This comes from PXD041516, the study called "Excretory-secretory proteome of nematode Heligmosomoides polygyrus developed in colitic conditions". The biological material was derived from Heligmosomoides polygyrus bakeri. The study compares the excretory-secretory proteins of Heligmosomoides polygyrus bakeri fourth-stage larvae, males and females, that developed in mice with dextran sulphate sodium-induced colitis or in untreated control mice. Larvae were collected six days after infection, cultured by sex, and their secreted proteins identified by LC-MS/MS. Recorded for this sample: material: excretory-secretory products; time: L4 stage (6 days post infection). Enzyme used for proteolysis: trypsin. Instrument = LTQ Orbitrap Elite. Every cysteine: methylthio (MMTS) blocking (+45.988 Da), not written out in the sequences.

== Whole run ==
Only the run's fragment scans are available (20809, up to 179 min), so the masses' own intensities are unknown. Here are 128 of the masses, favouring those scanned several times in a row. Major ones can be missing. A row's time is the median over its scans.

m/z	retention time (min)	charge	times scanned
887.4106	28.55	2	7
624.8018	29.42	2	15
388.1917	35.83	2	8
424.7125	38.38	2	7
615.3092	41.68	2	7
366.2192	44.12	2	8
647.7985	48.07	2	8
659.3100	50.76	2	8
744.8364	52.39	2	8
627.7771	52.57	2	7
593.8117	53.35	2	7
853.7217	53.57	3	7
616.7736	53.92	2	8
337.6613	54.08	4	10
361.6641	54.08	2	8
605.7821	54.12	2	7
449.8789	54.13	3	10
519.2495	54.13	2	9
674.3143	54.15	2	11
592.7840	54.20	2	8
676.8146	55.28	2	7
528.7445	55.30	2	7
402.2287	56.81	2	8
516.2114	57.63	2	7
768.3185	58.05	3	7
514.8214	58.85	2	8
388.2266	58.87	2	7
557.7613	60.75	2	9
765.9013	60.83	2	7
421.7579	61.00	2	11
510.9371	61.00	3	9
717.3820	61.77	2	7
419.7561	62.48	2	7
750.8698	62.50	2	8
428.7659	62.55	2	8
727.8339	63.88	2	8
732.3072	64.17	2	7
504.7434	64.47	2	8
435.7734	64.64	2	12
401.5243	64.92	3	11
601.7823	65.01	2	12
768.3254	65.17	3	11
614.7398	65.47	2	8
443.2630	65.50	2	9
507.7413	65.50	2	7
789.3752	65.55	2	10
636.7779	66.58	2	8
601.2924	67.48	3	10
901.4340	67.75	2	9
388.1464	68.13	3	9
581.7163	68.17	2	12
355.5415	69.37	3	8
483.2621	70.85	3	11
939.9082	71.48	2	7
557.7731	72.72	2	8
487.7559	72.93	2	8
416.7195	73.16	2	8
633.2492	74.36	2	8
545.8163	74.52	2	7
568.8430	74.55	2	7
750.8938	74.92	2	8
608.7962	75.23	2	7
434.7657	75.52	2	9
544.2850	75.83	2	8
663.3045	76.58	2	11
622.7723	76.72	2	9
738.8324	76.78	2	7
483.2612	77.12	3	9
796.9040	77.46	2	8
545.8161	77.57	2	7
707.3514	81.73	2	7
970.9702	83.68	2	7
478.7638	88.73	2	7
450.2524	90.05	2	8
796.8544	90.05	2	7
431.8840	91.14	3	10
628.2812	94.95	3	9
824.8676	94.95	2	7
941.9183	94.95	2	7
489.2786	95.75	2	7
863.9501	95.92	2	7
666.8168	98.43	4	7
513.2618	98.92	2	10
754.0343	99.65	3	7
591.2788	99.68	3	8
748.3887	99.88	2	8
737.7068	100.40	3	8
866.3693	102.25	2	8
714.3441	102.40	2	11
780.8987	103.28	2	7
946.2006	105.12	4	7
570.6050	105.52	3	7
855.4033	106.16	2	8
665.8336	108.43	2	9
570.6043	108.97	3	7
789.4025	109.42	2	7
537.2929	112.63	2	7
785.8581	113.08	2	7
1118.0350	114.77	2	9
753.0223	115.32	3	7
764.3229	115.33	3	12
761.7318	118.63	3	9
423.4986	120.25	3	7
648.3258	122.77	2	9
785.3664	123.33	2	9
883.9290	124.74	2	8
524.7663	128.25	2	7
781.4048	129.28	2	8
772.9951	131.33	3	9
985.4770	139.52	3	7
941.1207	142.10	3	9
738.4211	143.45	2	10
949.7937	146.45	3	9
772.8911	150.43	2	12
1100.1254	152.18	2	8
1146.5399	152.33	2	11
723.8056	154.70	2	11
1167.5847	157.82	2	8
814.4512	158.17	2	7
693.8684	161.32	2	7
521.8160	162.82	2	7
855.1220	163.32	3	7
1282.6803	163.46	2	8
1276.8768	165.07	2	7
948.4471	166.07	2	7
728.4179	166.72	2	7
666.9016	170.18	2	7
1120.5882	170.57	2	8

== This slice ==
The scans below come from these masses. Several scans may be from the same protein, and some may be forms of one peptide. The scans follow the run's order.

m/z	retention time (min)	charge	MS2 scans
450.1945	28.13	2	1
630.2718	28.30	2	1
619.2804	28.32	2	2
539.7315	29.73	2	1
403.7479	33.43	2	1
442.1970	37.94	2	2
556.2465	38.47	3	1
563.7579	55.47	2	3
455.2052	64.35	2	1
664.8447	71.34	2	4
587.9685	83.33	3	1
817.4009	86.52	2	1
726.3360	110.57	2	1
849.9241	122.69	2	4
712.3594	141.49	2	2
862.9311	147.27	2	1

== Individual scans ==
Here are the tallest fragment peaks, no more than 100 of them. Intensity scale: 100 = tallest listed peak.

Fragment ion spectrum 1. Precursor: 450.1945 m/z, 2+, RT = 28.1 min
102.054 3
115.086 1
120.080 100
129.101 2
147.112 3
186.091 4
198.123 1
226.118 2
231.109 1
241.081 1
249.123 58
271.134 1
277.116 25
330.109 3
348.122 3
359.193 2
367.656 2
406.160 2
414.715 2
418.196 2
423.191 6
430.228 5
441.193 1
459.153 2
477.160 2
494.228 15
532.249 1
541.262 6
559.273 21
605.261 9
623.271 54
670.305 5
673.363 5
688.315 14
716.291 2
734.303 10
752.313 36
Peptide: FEEAM[+15.9949]EK, probability 99%
Source protein: F-BAR domain-containing protein (HPBE_LOCUS9834, A0A3P7ZEG5)
Peaks accounted for: {"147.112": "y1", "423.191": "y3", "494.228": "y4", "623.271": "y5", "752.313": "y6", "277.116": "b2", "406.160": "b3", "129.101": "y1-H2O", "359.193": "y3-CH4SO", "430.228": "y4-CH4SO", "559.273": "y5-CH4SO", "605.261": "y5-H2O", "688.315": "y6-CH4SO", "734.303": "y6-H2O", "367.656": "y6-H2O++", "249.123": "a2", "418.196": "precursor-CH4SO++", "441.193": "precursor-H2O++", "330.109": "int(EAM[+15.9949]-H2O)", "348.122": "int(EAM[+15.9949])", "102.054": "imm. E", "120.080": "imm. F"}

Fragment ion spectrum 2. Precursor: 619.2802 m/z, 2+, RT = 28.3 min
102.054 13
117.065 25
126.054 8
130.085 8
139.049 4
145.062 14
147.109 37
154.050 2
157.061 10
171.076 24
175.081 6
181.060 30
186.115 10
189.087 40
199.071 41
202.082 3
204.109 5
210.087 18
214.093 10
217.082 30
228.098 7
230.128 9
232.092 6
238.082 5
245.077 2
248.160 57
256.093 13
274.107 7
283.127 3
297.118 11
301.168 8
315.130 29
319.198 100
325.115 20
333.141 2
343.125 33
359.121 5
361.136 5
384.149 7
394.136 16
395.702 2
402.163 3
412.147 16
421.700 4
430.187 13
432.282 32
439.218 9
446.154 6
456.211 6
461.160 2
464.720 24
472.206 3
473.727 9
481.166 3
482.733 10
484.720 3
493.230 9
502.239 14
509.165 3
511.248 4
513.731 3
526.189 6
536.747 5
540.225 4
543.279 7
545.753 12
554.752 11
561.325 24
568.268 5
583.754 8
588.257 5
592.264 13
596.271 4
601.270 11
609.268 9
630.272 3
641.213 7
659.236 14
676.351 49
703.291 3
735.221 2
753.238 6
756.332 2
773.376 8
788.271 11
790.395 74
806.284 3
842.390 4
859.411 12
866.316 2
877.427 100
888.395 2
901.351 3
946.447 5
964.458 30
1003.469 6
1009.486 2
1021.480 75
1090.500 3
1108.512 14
Peptide: ESGSSNDEIATK, probability 99%
Source protein: F-BAR domain-containing protein (HPBE_LOCUS9834, A0A3P7ZEG5)
Peaks accounted for: {"248.160": "y2", "319.198": "y3", "432.282": "y4", "561.325": "y5", "676.351": "y6", "790.395": "y7", "395.702": "y7++", "877.427": "y8", "439.218": "y8++", "964.458": "y9", "482.733": "y9++", "1021.480": "y10", "511.248": "y10++", "1108.512": "y11", "217.082": "b2", "274.107": "b3", "361.136": "b4", "806.284": "b8", "130.085": "y1-NH3", "859.411": "y8-H2O", "946.447": "y9-H2O", "473.727": "y9-H2O++", "1003.469": "y10-H2O", "502.239": "y10-H2O++", "1090.500": "y11-H2O", "545.753": "y11-H2O++", "199.071": "b2-H2O", "256.093": "b3-H2O", "343.125": "b4-H2O", "788.271": "b8-H2O", "901.351": "b9-H2O", "102.054": "a1", "189.087": "a2", "333.141": "a4", "117.065": "int(SG-CO)", "145.062": "int(SG)", "202.082": "int(SN)", "232.092": "int(SGS)", "245.077": "int(DE)", "359.121": "int(NDE)", "446.154": "int(SNDE)", "472.206": "int(NDEI)"}

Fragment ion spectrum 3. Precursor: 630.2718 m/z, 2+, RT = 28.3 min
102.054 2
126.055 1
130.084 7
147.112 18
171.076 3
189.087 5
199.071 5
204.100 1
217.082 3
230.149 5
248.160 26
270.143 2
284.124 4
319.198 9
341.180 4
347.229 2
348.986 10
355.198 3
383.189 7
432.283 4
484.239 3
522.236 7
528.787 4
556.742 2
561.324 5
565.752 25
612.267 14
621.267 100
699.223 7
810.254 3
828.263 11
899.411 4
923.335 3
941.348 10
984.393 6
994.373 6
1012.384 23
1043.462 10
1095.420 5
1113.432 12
Relative to scan 2, the neutral mass is about 21.98 Da heavier. The peaks in common include scan 2's b2, y2, y3, y4 and y5. Moved by the same mass, divided by the ion's charge: scan 2's b8 to 828.263, y8 to 899.411, y10 to 1043.462, y10++ to 522.236.
Peptide: ESGSSNDEIATK, carrying a sodium ion in place of a proton (+21.982 Da) at an undetermined site, probability 90%
Source protein: F-BAR domain-containing protein (HPBE_LOCUS9834, A0A3P7ZEG5)
Peaks accounted for: {"147.112": "y1", "248.160": "y2", "319.198": "y3", "432.283": "y4", "561.324": "y5", "899.411": "y8", "1043.462": "y10", "522.236": "y10++", "565.752": "y11++", "217.082": "b2", "699.223": "b7", "828.263": "b8", "941.348": "b9", "1012.384": "b10", "1113.432": "b11", "130.084": "y1-NH3", "230.149": "y2-H2O", "556.742": "y11-H2O++", "199.071": "b2-H2O", "810.254": "b8-H2O", "923.335": "b9-H2O", "994.373": "b10-H2O", "1095.420": "b11-H2O", "102.054": "a1", "189.087": "a2", "984.393": "a10", "621.267": "precursor-H2O++"}

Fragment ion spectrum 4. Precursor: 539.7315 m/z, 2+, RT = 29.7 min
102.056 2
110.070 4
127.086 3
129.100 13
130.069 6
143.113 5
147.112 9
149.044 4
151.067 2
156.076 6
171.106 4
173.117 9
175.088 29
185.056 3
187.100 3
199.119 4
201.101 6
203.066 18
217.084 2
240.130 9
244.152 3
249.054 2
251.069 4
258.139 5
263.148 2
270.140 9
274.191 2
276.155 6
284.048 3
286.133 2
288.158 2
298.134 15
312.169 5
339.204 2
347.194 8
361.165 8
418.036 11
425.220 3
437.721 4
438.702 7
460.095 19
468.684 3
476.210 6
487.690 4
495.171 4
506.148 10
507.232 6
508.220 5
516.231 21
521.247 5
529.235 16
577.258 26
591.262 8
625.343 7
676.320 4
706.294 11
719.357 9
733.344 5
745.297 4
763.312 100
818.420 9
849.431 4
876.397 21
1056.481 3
Peptide: DSIGDEN[+0.9840]AEK, probability 98%
Source protein: F-BAR domain-containing protein (HPBE_LOCUS9834, A0A3P7ZEG5)
Peaks accounted for: {"147.112": "y1", "276.155": "y2", "347.194": "y3", "591.262": "y5", "706.294": "y6", "763.312": "y7", "876.397": "y8", "438.702": "y8++", "203.066": "b2", "745.297": "y7-H2O", "185.056": "b2-H2O", "288.158": "a3", "102.056": "imm. E"}

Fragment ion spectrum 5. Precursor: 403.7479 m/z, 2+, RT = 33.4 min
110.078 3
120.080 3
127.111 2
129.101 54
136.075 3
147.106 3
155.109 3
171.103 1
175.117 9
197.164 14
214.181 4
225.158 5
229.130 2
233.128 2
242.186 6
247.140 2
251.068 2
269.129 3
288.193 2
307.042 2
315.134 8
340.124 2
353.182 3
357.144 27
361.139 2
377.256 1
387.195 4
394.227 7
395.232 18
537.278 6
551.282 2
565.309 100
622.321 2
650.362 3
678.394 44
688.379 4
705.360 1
Peptide: KIYGVAR, probability 35%
Source protein: F-BAR domain-containing protein (HPBE_LOCUS9834, A0A3P7ZEG5), if the peptide is right
Peaks accounted for: {"175.117": "y1", "565.309": "y5", "678.394": "y6", "242.186": "b2", "229.130": "y2-NH3", "225.158": "b2-NH3", "377.256": "a3", "395.232": "precursor-NH3++", "136.075": "imm. Y"}

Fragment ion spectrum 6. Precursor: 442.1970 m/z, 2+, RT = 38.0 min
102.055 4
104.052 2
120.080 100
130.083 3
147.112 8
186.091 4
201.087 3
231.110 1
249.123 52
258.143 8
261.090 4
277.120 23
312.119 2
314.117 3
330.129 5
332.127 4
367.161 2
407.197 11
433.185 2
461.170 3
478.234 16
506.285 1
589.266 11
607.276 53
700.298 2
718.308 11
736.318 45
Against scan 1, this peptide measures about 16.00 Da lighter. Shared peaks include scan 1's b2 and y1. Shifted by that mass: that scan's y3 to 407.197, y4 to 478.234, y5 to 607.276, y6 to 736.318.
Peptide: FEEAMEK, probability 99%
Source protein: F-BAR domain-containing protein (HPBE_LOCUS9834, A0A3P7ZEG5)
Peaks accounted for: {"147.112": "y1", "407.197": "y3", "478.234": "y4", "607.276": "y5", "736.318": "y6", "277.120": "b2", "258.143": "y2-H2O", "231.110": "y4-NH3++", "589.266": "y5-H2O", "718.308": "y6-H2O", "249.123": "a2", "201.087": "int(EA)", "261.090": "int(ME)", "312.119": "int(EEA-H2O)", "314.117": "int(EAM-H2O)", "330.129": "int(EEA)", "332.127": "int(EAM)", "461.170": "int(EEAM)", "102.055": "imm. E", "104.052": "imm. M", "120.080": "imm. F"}

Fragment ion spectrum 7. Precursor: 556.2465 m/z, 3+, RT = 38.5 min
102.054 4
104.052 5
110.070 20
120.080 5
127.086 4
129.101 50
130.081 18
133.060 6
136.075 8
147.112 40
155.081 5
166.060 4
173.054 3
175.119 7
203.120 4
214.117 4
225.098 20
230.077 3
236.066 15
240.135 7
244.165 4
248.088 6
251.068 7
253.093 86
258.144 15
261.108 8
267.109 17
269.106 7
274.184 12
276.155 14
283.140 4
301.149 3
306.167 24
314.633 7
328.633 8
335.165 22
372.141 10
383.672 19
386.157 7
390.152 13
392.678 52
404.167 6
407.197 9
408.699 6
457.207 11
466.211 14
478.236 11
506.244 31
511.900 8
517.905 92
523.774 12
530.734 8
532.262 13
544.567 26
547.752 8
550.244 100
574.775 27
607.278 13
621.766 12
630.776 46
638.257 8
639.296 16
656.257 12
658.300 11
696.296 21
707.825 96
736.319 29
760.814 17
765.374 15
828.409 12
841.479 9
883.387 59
Compared with scan 6, this peptide measures about 783.34 Da heavier. Shared peaks include that scan's y1, y3, y4, y5 and y6.
Peptide: DHHEHKFEEAMEK, probability 99%
Source protein: F-BAR domain-containing protein (HPBE_LOCUS9834, A0A3P7ZEG5)
Peaks accounted for: {"147.112": "y1", "276.155": "y2", "407.197": "y3", "478.236": "y4", "607.278": "y5", "736.319": "y6", "883.387": "y7", "506.244": "y8++", "574.775": "y9++", "639.296": "y10++", "707.825": "y11++", "517.905": "y12+++", "253.093": "b2", "390.152": "b3", "656.257": "b5", "328.633": "b5++", "392.678": "b6++", "466.211": "b7++", "530.734": "b8++", "630.776": "b10++", "696.296": "b11++", "760.814": "b12++", "129.101": "y1-H2O", "258.144": "y2-H2O", "372.141": "b3-H2O", "383.672": "b6-H2O++", "457.207": "b7-H2O++", "621.766": "b10-H2O++", "225.098": "a2", "550.244": "precursor-H2O+++", "267.109": "int(HE)", "386.157": "int(HHE-H2O)", "404.167": "int(HHE)", "532.262": "int(HEHK)", "102.054": "imm. E", "104.052": "imm. M", "110.070": "imm. H", "120.080": "imm. F"}

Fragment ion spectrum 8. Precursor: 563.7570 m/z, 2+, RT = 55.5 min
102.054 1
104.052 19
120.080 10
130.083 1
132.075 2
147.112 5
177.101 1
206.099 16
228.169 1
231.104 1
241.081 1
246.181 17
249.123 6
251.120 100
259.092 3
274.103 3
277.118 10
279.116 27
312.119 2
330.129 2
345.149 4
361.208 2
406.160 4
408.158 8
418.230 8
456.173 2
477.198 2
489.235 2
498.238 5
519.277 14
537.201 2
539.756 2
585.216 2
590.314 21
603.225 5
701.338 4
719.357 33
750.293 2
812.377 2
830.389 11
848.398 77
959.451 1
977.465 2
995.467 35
Peptide: MFEEATGDVK, probability 99%
Source protein: F-BAR domain-containing protein (HPBE_LOCUS9834, A0A3P7ZEG5)
Peaks accounted for: {"147.112": "y1", "246.181": "y2", "361.208": "y3", "418.230": "y4", "519.277": "y5", "590.314": "y6", "719.357": "y7", "848.398": "y8", "995.467": "y9", "498.238": "y9++", "279.116": "b2", "408.158": "b3", "537.201": "b4", "228.169": "y2-H2O", "830.389": "y8-H2O", "977.465": "y9-H2O", "489.235": "y9-H2O++", "251.120": "a2", "241.081": "int(EE-H2O)", "249.123": "int(FE-CO)", "259.092": "int(EE)", "274.103": "int(TGD)", "277.118": "int(FE)", "312.119": "int(EEA-H2O)", "330.129": "int(EEA)", "406.160": "int(FEE)", "477.198": "int(FEEA)", "102.054": "imm. E", "104.052": "imm. M", "120.080": "imm. F"}

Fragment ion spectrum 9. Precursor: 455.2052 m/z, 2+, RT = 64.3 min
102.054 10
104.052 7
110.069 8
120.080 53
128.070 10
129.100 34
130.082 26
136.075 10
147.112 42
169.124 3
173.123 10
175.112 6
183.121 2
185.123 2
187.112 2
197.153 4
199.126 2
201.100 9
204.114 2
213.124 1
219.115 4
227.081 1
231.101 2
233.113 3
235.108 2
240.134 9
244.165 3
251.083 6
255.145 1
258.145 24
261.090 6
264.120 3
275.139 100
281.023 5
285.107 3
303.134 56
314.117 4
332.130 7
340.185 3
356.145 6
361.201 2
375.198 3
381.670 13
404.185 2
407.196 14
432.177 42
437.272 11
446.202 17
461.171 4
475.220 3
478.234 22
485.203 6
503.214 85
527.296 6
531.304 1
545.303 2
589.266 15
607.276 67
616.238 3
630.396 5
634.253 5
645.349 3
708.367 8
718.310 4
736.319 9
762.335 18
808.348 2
Relative to scan 6, the neutral mass is about 26.02 Da heavier. Recurring here: that scan's y1, y3, y4, y5 and y6. Shifted by that mass: that scan's b2 to 303.134.
Peptide: [+26.0157]-FEEAMEK, probability 90%
Source protein: F-BAR domain-containing protein (HPBE_LOCUS9834, A0A3P7ZEG5)
Peaks accounted for: {"147.112": "y1", "407.196": "y3", "478.234": "y4", "607.276": "y5", "736.319": "y6", "303.134": "b2", "432.177": "b3", "503.214": "b4", "634.253": "b5", "258.145": "y2-H2O", "589.266": "y5-H2O", "718.310": "y6-H2O", "485.203": "b4-H2O", "616.238": "b5-H2O", "275.139": "a2", "404.185": "a3", "475.220": "a4", "446.202": "precursor-H2O++", "261.090": "int(ME)", "314.117": "int(EAM-H2O)", "332.130": "int(EAM)", "461.171": "int(EEAM)", "102.054": "imm. E", "104.052": "imm. M", "120.080": "imm. F"}

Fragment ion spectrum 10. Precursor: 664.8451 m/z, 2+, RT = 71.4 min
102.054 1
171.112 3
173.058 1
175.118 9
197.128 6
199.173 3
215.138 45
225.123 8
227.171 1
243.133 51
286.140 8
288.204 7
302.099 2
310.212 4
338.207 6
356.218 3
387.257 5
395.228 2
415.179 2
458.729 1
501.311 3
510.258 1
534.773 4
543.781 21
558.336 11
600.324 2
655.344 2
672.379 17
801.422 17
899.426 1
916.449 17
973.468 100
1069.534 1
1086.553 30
Peptide: ELIGDENGNVIR, probability 99%
Source protein: F-BAR domain-containing protein (HPBE_LOCUS9834, A0A3P7ZEG5)
Peaks accounted for: {"175.118": "y1", "288.204": "y2", "501.311": "y4", "558.336": "y5", "672.379": "y6", "801.422": "y7", "916.449": "y8", "458.729": "y8++", "973.468": "y9", "1086.553": "y10", "543.781": "y10++", "600.324": "y11++", "243.133": "b2", "356.218": "b3", "899.426": "y8-NH3", "1069.534": "y10-NH3", "534.773": "y10-H2O++", "225.123": "b2-H2O", "338.207": "b3-H2O", "395.228": "b4-H2O", "510.258": "b5-H2O", "102.054": "a1", "215.138": "a2", "171.112": "int(IG)", "286.140": "int(IGD)", "302.099": "int(GDE)", "415.179": "int(IGDE)"}

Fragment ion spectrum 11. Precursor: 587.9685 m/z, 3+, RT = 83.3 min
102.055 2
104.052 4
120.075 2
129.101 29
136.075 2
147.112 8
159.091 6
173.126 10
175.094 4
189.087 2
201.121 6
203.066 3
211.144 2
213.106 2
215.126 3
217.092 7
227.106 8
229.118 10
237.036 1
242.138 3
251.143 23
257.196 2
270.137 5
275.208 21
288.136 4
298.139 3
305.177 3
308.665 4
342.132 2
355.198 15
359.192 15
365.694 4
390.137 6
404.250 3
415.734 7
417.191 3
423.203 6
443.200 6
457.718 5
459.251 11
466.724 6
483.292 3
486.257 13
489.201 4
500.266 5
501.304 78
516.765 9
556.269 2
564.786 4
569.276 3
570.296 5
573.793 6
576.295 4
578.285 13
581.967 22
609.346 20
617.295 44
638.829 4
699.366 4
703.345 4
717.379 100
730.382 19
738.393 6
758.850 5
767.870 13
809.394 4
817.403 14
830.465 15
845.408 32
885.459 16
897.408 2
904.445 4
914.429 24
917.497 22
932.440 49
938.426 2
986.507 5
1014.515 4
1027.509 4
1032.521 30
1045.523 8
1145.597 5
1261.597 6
Peptide: KVEEMIDSITDPEKK, probability 99%
Source protein: F-BAR domain-containing protein (HPBE_LOCUS9834, A0A3P7ZEG5)
Peaks accounted for: {"147.112": "y1", "275.208": "y2", "404.250": "y3", "501.304": "y4", "308.665": "y5++", "717.379": "y6", "359.192": "y6++", "830.465": "y7", "415.734": "y7++", "917.497": "y8", "459.251": "y8++", "1032.521": "y9", "516.765": "y9++", "1145.597": "y10", "638.829": "y11++", "703.345": "y12++", "767.870": "y13++", "817.403": "y14++", "486.257": "b4", "617.295": "b5", "730.382": "b6", "365.694": "b6++", "845.408": "b7", "423.203": "b7++", "932.440": "b8", "466.724": "b8++", "1045.523": "b9", "573.793": "b10++", "1261.597": "b11", "129.101": "y1-H2O", "257.196": "y2-H2O", "483.292": "y4-H2O", "699.366": "y6-H2O", "1014.515": "y9-H2O", "211.144": "b2-NH3", "914.429": "b8-H2O", "457.718": "b8-H2O++", "1027.509": "b9-H2O", "564.786": "b10-H2O++", "904.445": "a8", "581.967": "precursor-H2O+++", "203.066": "int(DS)", "229.118": "int(VE)", "342.132": "int(DPE)", "355.198": "int(PEK)", "489.201": "int(VEEM)", "102.055": "imm. E", "104.052": "imm. M"}

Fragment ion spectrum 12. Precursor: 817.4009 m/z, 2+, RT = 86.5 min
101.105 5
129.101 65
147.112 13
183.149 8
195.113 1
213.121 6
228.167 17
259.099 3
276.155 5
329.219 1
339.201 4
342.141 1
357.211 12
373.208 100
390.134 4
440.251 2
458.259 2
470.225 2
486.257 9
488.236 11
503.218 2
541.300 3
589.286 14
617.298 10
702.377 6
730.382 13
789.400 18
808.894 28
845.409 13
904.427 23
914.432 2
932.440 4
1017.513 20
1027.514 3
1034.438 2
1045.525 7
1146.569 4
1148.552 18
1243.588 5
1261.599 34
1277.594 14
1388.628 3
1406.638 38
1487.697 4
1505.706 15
Relative to scan 11, the neutral mass is about 128.10 Da lighter. The peaks in common include that scan's b4, b5, b6, b7, b8, b9, b11 and y1. Shifted by that mass: scan 11's y3 to 276.155 (y2 here), y4 to 373.208 (y3 here), y6 to 589.286 (y5 here), y8 to 789.400 (y7 here), y9 to 904.427 (y8 here).
Peptide: KVEEMIDSITDPEK, probability 99%
Source protein: F-BAR domain-containing protein (HPBE_LOCUS9834, A0A3P7ZEG5)
Peaks accounted for: {"147.112": "y1", "276.155": "y2", "373.208": "y3", "488.236": "y4", "589.286": "y5", "789.400": "y7", "904.427": "y8", "1017.513": "y9", "1148.552": "y10", "1277.594": "y11", "1406.638": "y12", "1505.706": "y13", "357.211": "b3", "486.257": "b4", "617.298": "b5", "730.382": "b6", "845.409": "b7", "932.440": "b8", "1045.525": "b9", "1146.569": "b10", "1261.599": "b11", "1487.697": "b13", "129.101": "y1-H2O", "470.225": "y4-H2O", "1388.628": "y12-H2O", "339.201": "b3-H2O", "914.432": "b8-H2O", "1027.514": "b9-H2O", "1243.588": "b11-H2O", "329.219": "a3", "458.259": "a4", "808.894": "precursor-NH3++", "390.134": "int(EEM)", "503.218": "int(EEMI)"}

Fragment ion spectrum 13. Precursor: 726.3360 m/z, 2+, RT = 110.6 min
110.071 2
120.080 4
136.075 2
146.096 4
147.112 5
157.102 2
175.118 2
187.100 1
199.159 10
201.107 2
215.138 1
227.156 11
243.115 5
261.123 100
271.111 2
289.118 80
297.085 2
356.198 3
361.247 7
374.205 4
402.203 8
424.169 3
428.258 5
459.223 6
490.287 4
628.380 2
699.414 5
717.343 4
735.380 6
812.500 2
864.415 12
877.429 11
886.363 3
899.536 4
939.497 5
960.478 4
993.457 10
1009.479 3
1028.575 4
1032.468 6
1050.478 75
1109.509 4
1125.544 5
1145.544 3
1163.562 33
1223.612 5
Peptide: [+26.0157]-DFLGEENMETIK, probability 80%
Source protein: F-BAR domain-containing protein (HPBE_LOCUS9834, A0A3P7ZEG5), if the peptide is right
Peaks accounted for: {"147.112": "y1", "361.247": "y3", "490.287": "y4", "864.415": "y7", "993.457": "y8", "1050.478": "y9", "1163.562": "y10", "289.118": "b2", "402.203": "b3", "459.223": "b4", "1032.468": "y9-H2O", "1145.544": "y10-H2O", "271.111": "b2-H2O", "261.123": "a2", "374.205": "a3", "215.138": "int(TI)", "120.080": "imm. F"}

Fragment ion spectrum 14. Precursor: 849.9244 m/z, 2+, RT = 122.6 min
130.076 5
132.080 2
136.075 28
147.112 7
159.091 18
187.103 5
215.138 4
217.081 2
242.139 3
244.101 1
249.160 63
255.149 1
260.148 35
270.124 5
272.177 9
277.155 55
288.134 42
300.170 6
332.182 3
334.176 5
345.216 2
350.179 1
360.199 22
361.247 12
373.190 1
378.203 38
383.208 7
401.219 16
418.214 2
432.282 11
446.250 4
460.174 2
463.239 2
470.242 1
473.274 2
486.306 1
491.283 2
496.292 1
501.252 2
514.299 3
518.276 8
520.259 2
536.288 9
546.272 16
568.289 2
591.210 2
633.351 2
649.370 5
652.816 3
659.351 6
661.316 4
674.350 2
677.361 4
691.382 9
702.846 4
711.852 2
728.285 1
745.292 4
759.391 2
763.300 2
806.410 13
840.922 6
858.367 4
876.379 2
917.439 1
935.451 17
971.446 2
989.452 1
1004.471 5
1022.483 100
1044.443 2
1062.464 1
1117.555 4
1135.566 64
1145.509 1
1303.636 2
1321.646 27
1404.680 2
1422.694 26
Peptide: YLTWLSEDQMATIK, probability 99%
Source protein: F-BAR domain-containing protein (HPBE_LOCUS9834, A0A3P7ZEG5)
Peaks accounted for: {"147.112": "y1", "361.247": "y3", "432.282": "y4", "691.382": "y6", "806.410": "y7", "935.451": "y8", "1022.483": "y9", "1135.566": "y10", "568.289": "y10++", "1321.646": "y11", "1422.694": "y12", "711.852": "y12++", "277.155": "b2", "378.203": "b3", "677.361": "b5", "674.350": "y6-NH3", "917.439": "y8-H2O", "1004.471": "y9-H2O", "1117.555": "y10-H2O", "1303.636": "y11-H2O", "652.816": "y11-NH3++", "1404.680": "y12-H2O", "702.846": "y12-H2O++", "759.391": "y13-H2O++", "546.272": "b4-H2O", "659.351": "b5-H2O", "249.160": "a2", "649.370": "a5", "840.922": "precursor-H2O++", "215.138": "int(LT)", "217.081": "int(SE)", "270.124": "int(TW-H2O)", "272.177": "int(WL-CO)", "288.134": "int(TW)", "300.170": "int(WL)", "383.208": "int(LTW-H2O)", "401.219": "int(LTW)", "514.299": "int(LTWL)", "136.075": "imm. Y", "159.091": "imm. W"}

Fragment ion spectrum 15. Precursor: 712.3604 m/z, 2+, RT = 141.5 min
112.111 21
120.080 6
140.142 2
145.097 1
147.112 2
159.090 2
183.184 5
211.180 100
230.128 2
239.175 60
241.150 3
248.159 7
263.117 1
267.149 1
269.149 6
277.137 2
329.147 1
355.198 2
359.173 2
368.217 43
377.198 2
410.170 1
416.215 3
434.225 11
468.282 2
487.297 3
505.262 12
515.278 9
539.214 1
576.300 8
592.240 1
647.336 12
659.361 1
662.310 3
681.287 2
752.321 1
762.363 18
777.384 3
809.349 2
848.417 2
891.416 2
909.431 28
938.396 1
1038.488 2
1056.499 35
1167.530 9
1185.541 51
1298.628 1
Peptide: [+26.0157]-VLEFFDAAAGETK, probability 85%
Source protein: F-BAR domain-containing protein (HPBE_LOCUS9834, A0A3P7ZEG5)
Peaks accounted for: {"147.112": "y1", "248.159": "y2", "377.198": "y3", "434.225": "y4", "505.262": "y5", "576.300": "y6", "647.336": "y7", "762.363": "y8", "909.431": "y9", "1056.499": "y10", "1185.541": "y11", "1298.628": "y12", "239.175": "b2", "368.217": "b3", "777.384": "b6", "848.417": "b7", "416.215": "y4-H2O", "891.416": "y9-H2O", "1038.488": "y10-H2O", "1167.530": "y11-H2O", "211.180": "a2", "329.147": "int(DAAA)", "410.170": "int(FFD)", "539.214": "int(EFFD)", "120.080": "imm. F"}

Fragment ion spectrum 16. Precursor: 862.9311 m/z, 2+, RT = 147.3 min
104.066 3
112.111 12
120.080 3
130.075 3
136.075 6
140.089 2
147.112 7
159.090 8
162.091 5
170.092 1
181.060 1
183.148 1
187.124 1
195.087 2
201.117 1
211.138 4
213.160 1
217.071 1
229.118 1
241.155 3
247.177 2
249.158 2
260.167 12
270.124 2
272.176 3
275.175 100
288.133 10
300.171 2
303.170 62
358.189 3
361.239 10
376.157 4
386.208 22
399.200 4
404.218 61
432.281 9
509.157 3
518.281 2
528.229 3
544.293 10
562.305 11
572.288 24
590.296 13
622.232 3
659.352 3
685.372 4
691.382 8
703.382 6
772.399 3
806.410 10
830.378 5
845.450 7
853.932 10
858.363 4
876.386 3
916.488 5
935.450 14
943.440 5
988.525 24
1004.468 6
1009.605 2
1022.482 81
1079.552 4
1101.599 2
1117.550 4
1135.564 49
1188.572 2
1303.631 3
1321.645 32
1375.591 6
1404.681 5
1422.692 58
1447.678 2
Relative to scan 14, the neutral mass is about 26.01 Da heavier. Shared peaks include scan 14's y4, y6, y7, y8, y9, y10, y11 and y12. Shifted by that mass: scan 14's b2 to 303.170, b3 to 404.218, b5 to 703.382.
Peptide: [+26.0157]-YLTWLSEDQMATIK, probability 75%
Source protein: F-BAR domain-containing protein (HPBE_LOCUS9834, A0A3P7ZEG5), if the peptide is right
Peaks accounted for: {"147.112": "y1", "432.281": "y4", "691.382": "y6", "806.410": "y7", "935.450": "y8", "1022.482": "y9", "1135.564": "y10", "1321.645": "y11", "1422.692": "y12", "303.170": "b2", "404.218": "b3", "590.296": "b4", "703.382": "b5", "1004.468": "y9-H2O", "1117.550": "y10-H2O", "1303.631": "y11-H2O", "1404.681": "y12-H2O", "386.208": "b3-H2O", "572.288": "b4-H2O", "685.372": "b5-H2O", "772.399": "b6-H2O", "162.091": "a1", "275.175": "a2", "562.305": "a4", "853.932": "precursor-H2O++", "270.124": "int(TW-H2O)", "272.176": "int(WL-CO)", "288.133": "int(TW)", "300.171": "int(WL)", "136.075": "imm. Y", "159.090": "imm. W"}

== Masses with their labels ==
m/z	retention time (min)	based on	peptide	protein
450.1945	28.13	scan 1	FEEAM[+15.9949]EK	F-BAR domain-containing protein (A0A3P7ZEG5)
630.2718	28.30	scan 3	ESGSSNDEIATK with a sodium ion in place of a proton (+21.982 Da) (unlocalised)	F-BAR domain-containing protein (A0A3P7ZEG5)
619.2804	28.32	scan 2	ESGSSNDEIATK	F-BAR domain-containing protein (A0A3P7ZEG5)
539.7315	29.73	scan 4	DSIGDEN[+0.9840]AEK	F-BAR domain-containing protein (A0A3P7ZEG5)
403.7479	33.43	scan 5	KIYGVAR (only a guess)	F-BAR domain-containing protein (A0A3P7ZEG5), if the peptide is right
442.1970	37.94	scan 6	FEEAMEK	F-BAR domain-containing protein (A0A3P7ZEG5)
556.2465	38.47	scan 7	DHHEHKFEEAMEK	F-BAR domain-containing protein (A0A3P7ZEG5)
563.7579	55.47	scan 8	MFEEATGDVK	F-BAR domain-containing protein (A0A3P7ZEG5)
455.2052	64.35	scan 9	[+26.0157]-FEEAMEK	F-BAR domain-containing protein (A0A3P7ZEG5)
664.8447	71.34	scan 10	ELIGDENGNVIR	F-BAR domain-containing protein (A0A3P7ZEG5)
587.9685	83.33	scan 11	KVEEMIDSITDPEKK	F-BAR domain-containing protein (A0A3P7ZEG5)
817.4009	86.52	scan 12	KVEEMIDSITDPEK	F-BAR domain-containing protein (A0A3P7ZEG5)
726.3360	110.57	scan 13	[+26.0157]-DFLGEENMETIK (uncertain)	F-BAR domain-containing protein (A0A3P7ZEG5), if the peptide is right
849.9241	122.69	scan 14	YLTWLSEDQMATIK	F-BAR domain-containing protein (A0A3P7ZEG5)
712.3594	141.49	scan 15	[+26.0157]-VLEFFDAAAGETK	F-BAR domain-containing protein (A0A3P7ZEG5)
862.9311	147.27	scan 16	[+26.0157]-YLTWLSEDQMATIK (uncertain)	F-BAR domain-containing protein (A0A3P7ZEG5), if the peptide is right

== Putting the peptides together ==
- Scans 1, 2, 3, 4, 6, 7, 8, 9, 10, 11, 12, 14 and 15: 10 peptides of F-BAR domain-containing protein (HPBE_LOCUS9834, A0A3P7ZEG5). These scans cover residues 641-655, 690-703, 718-730, 747-758, 762-773, 810-822, 854-863 and 880-889 of its 1629 residues. Scans 5, 13 and 16 may belong here too.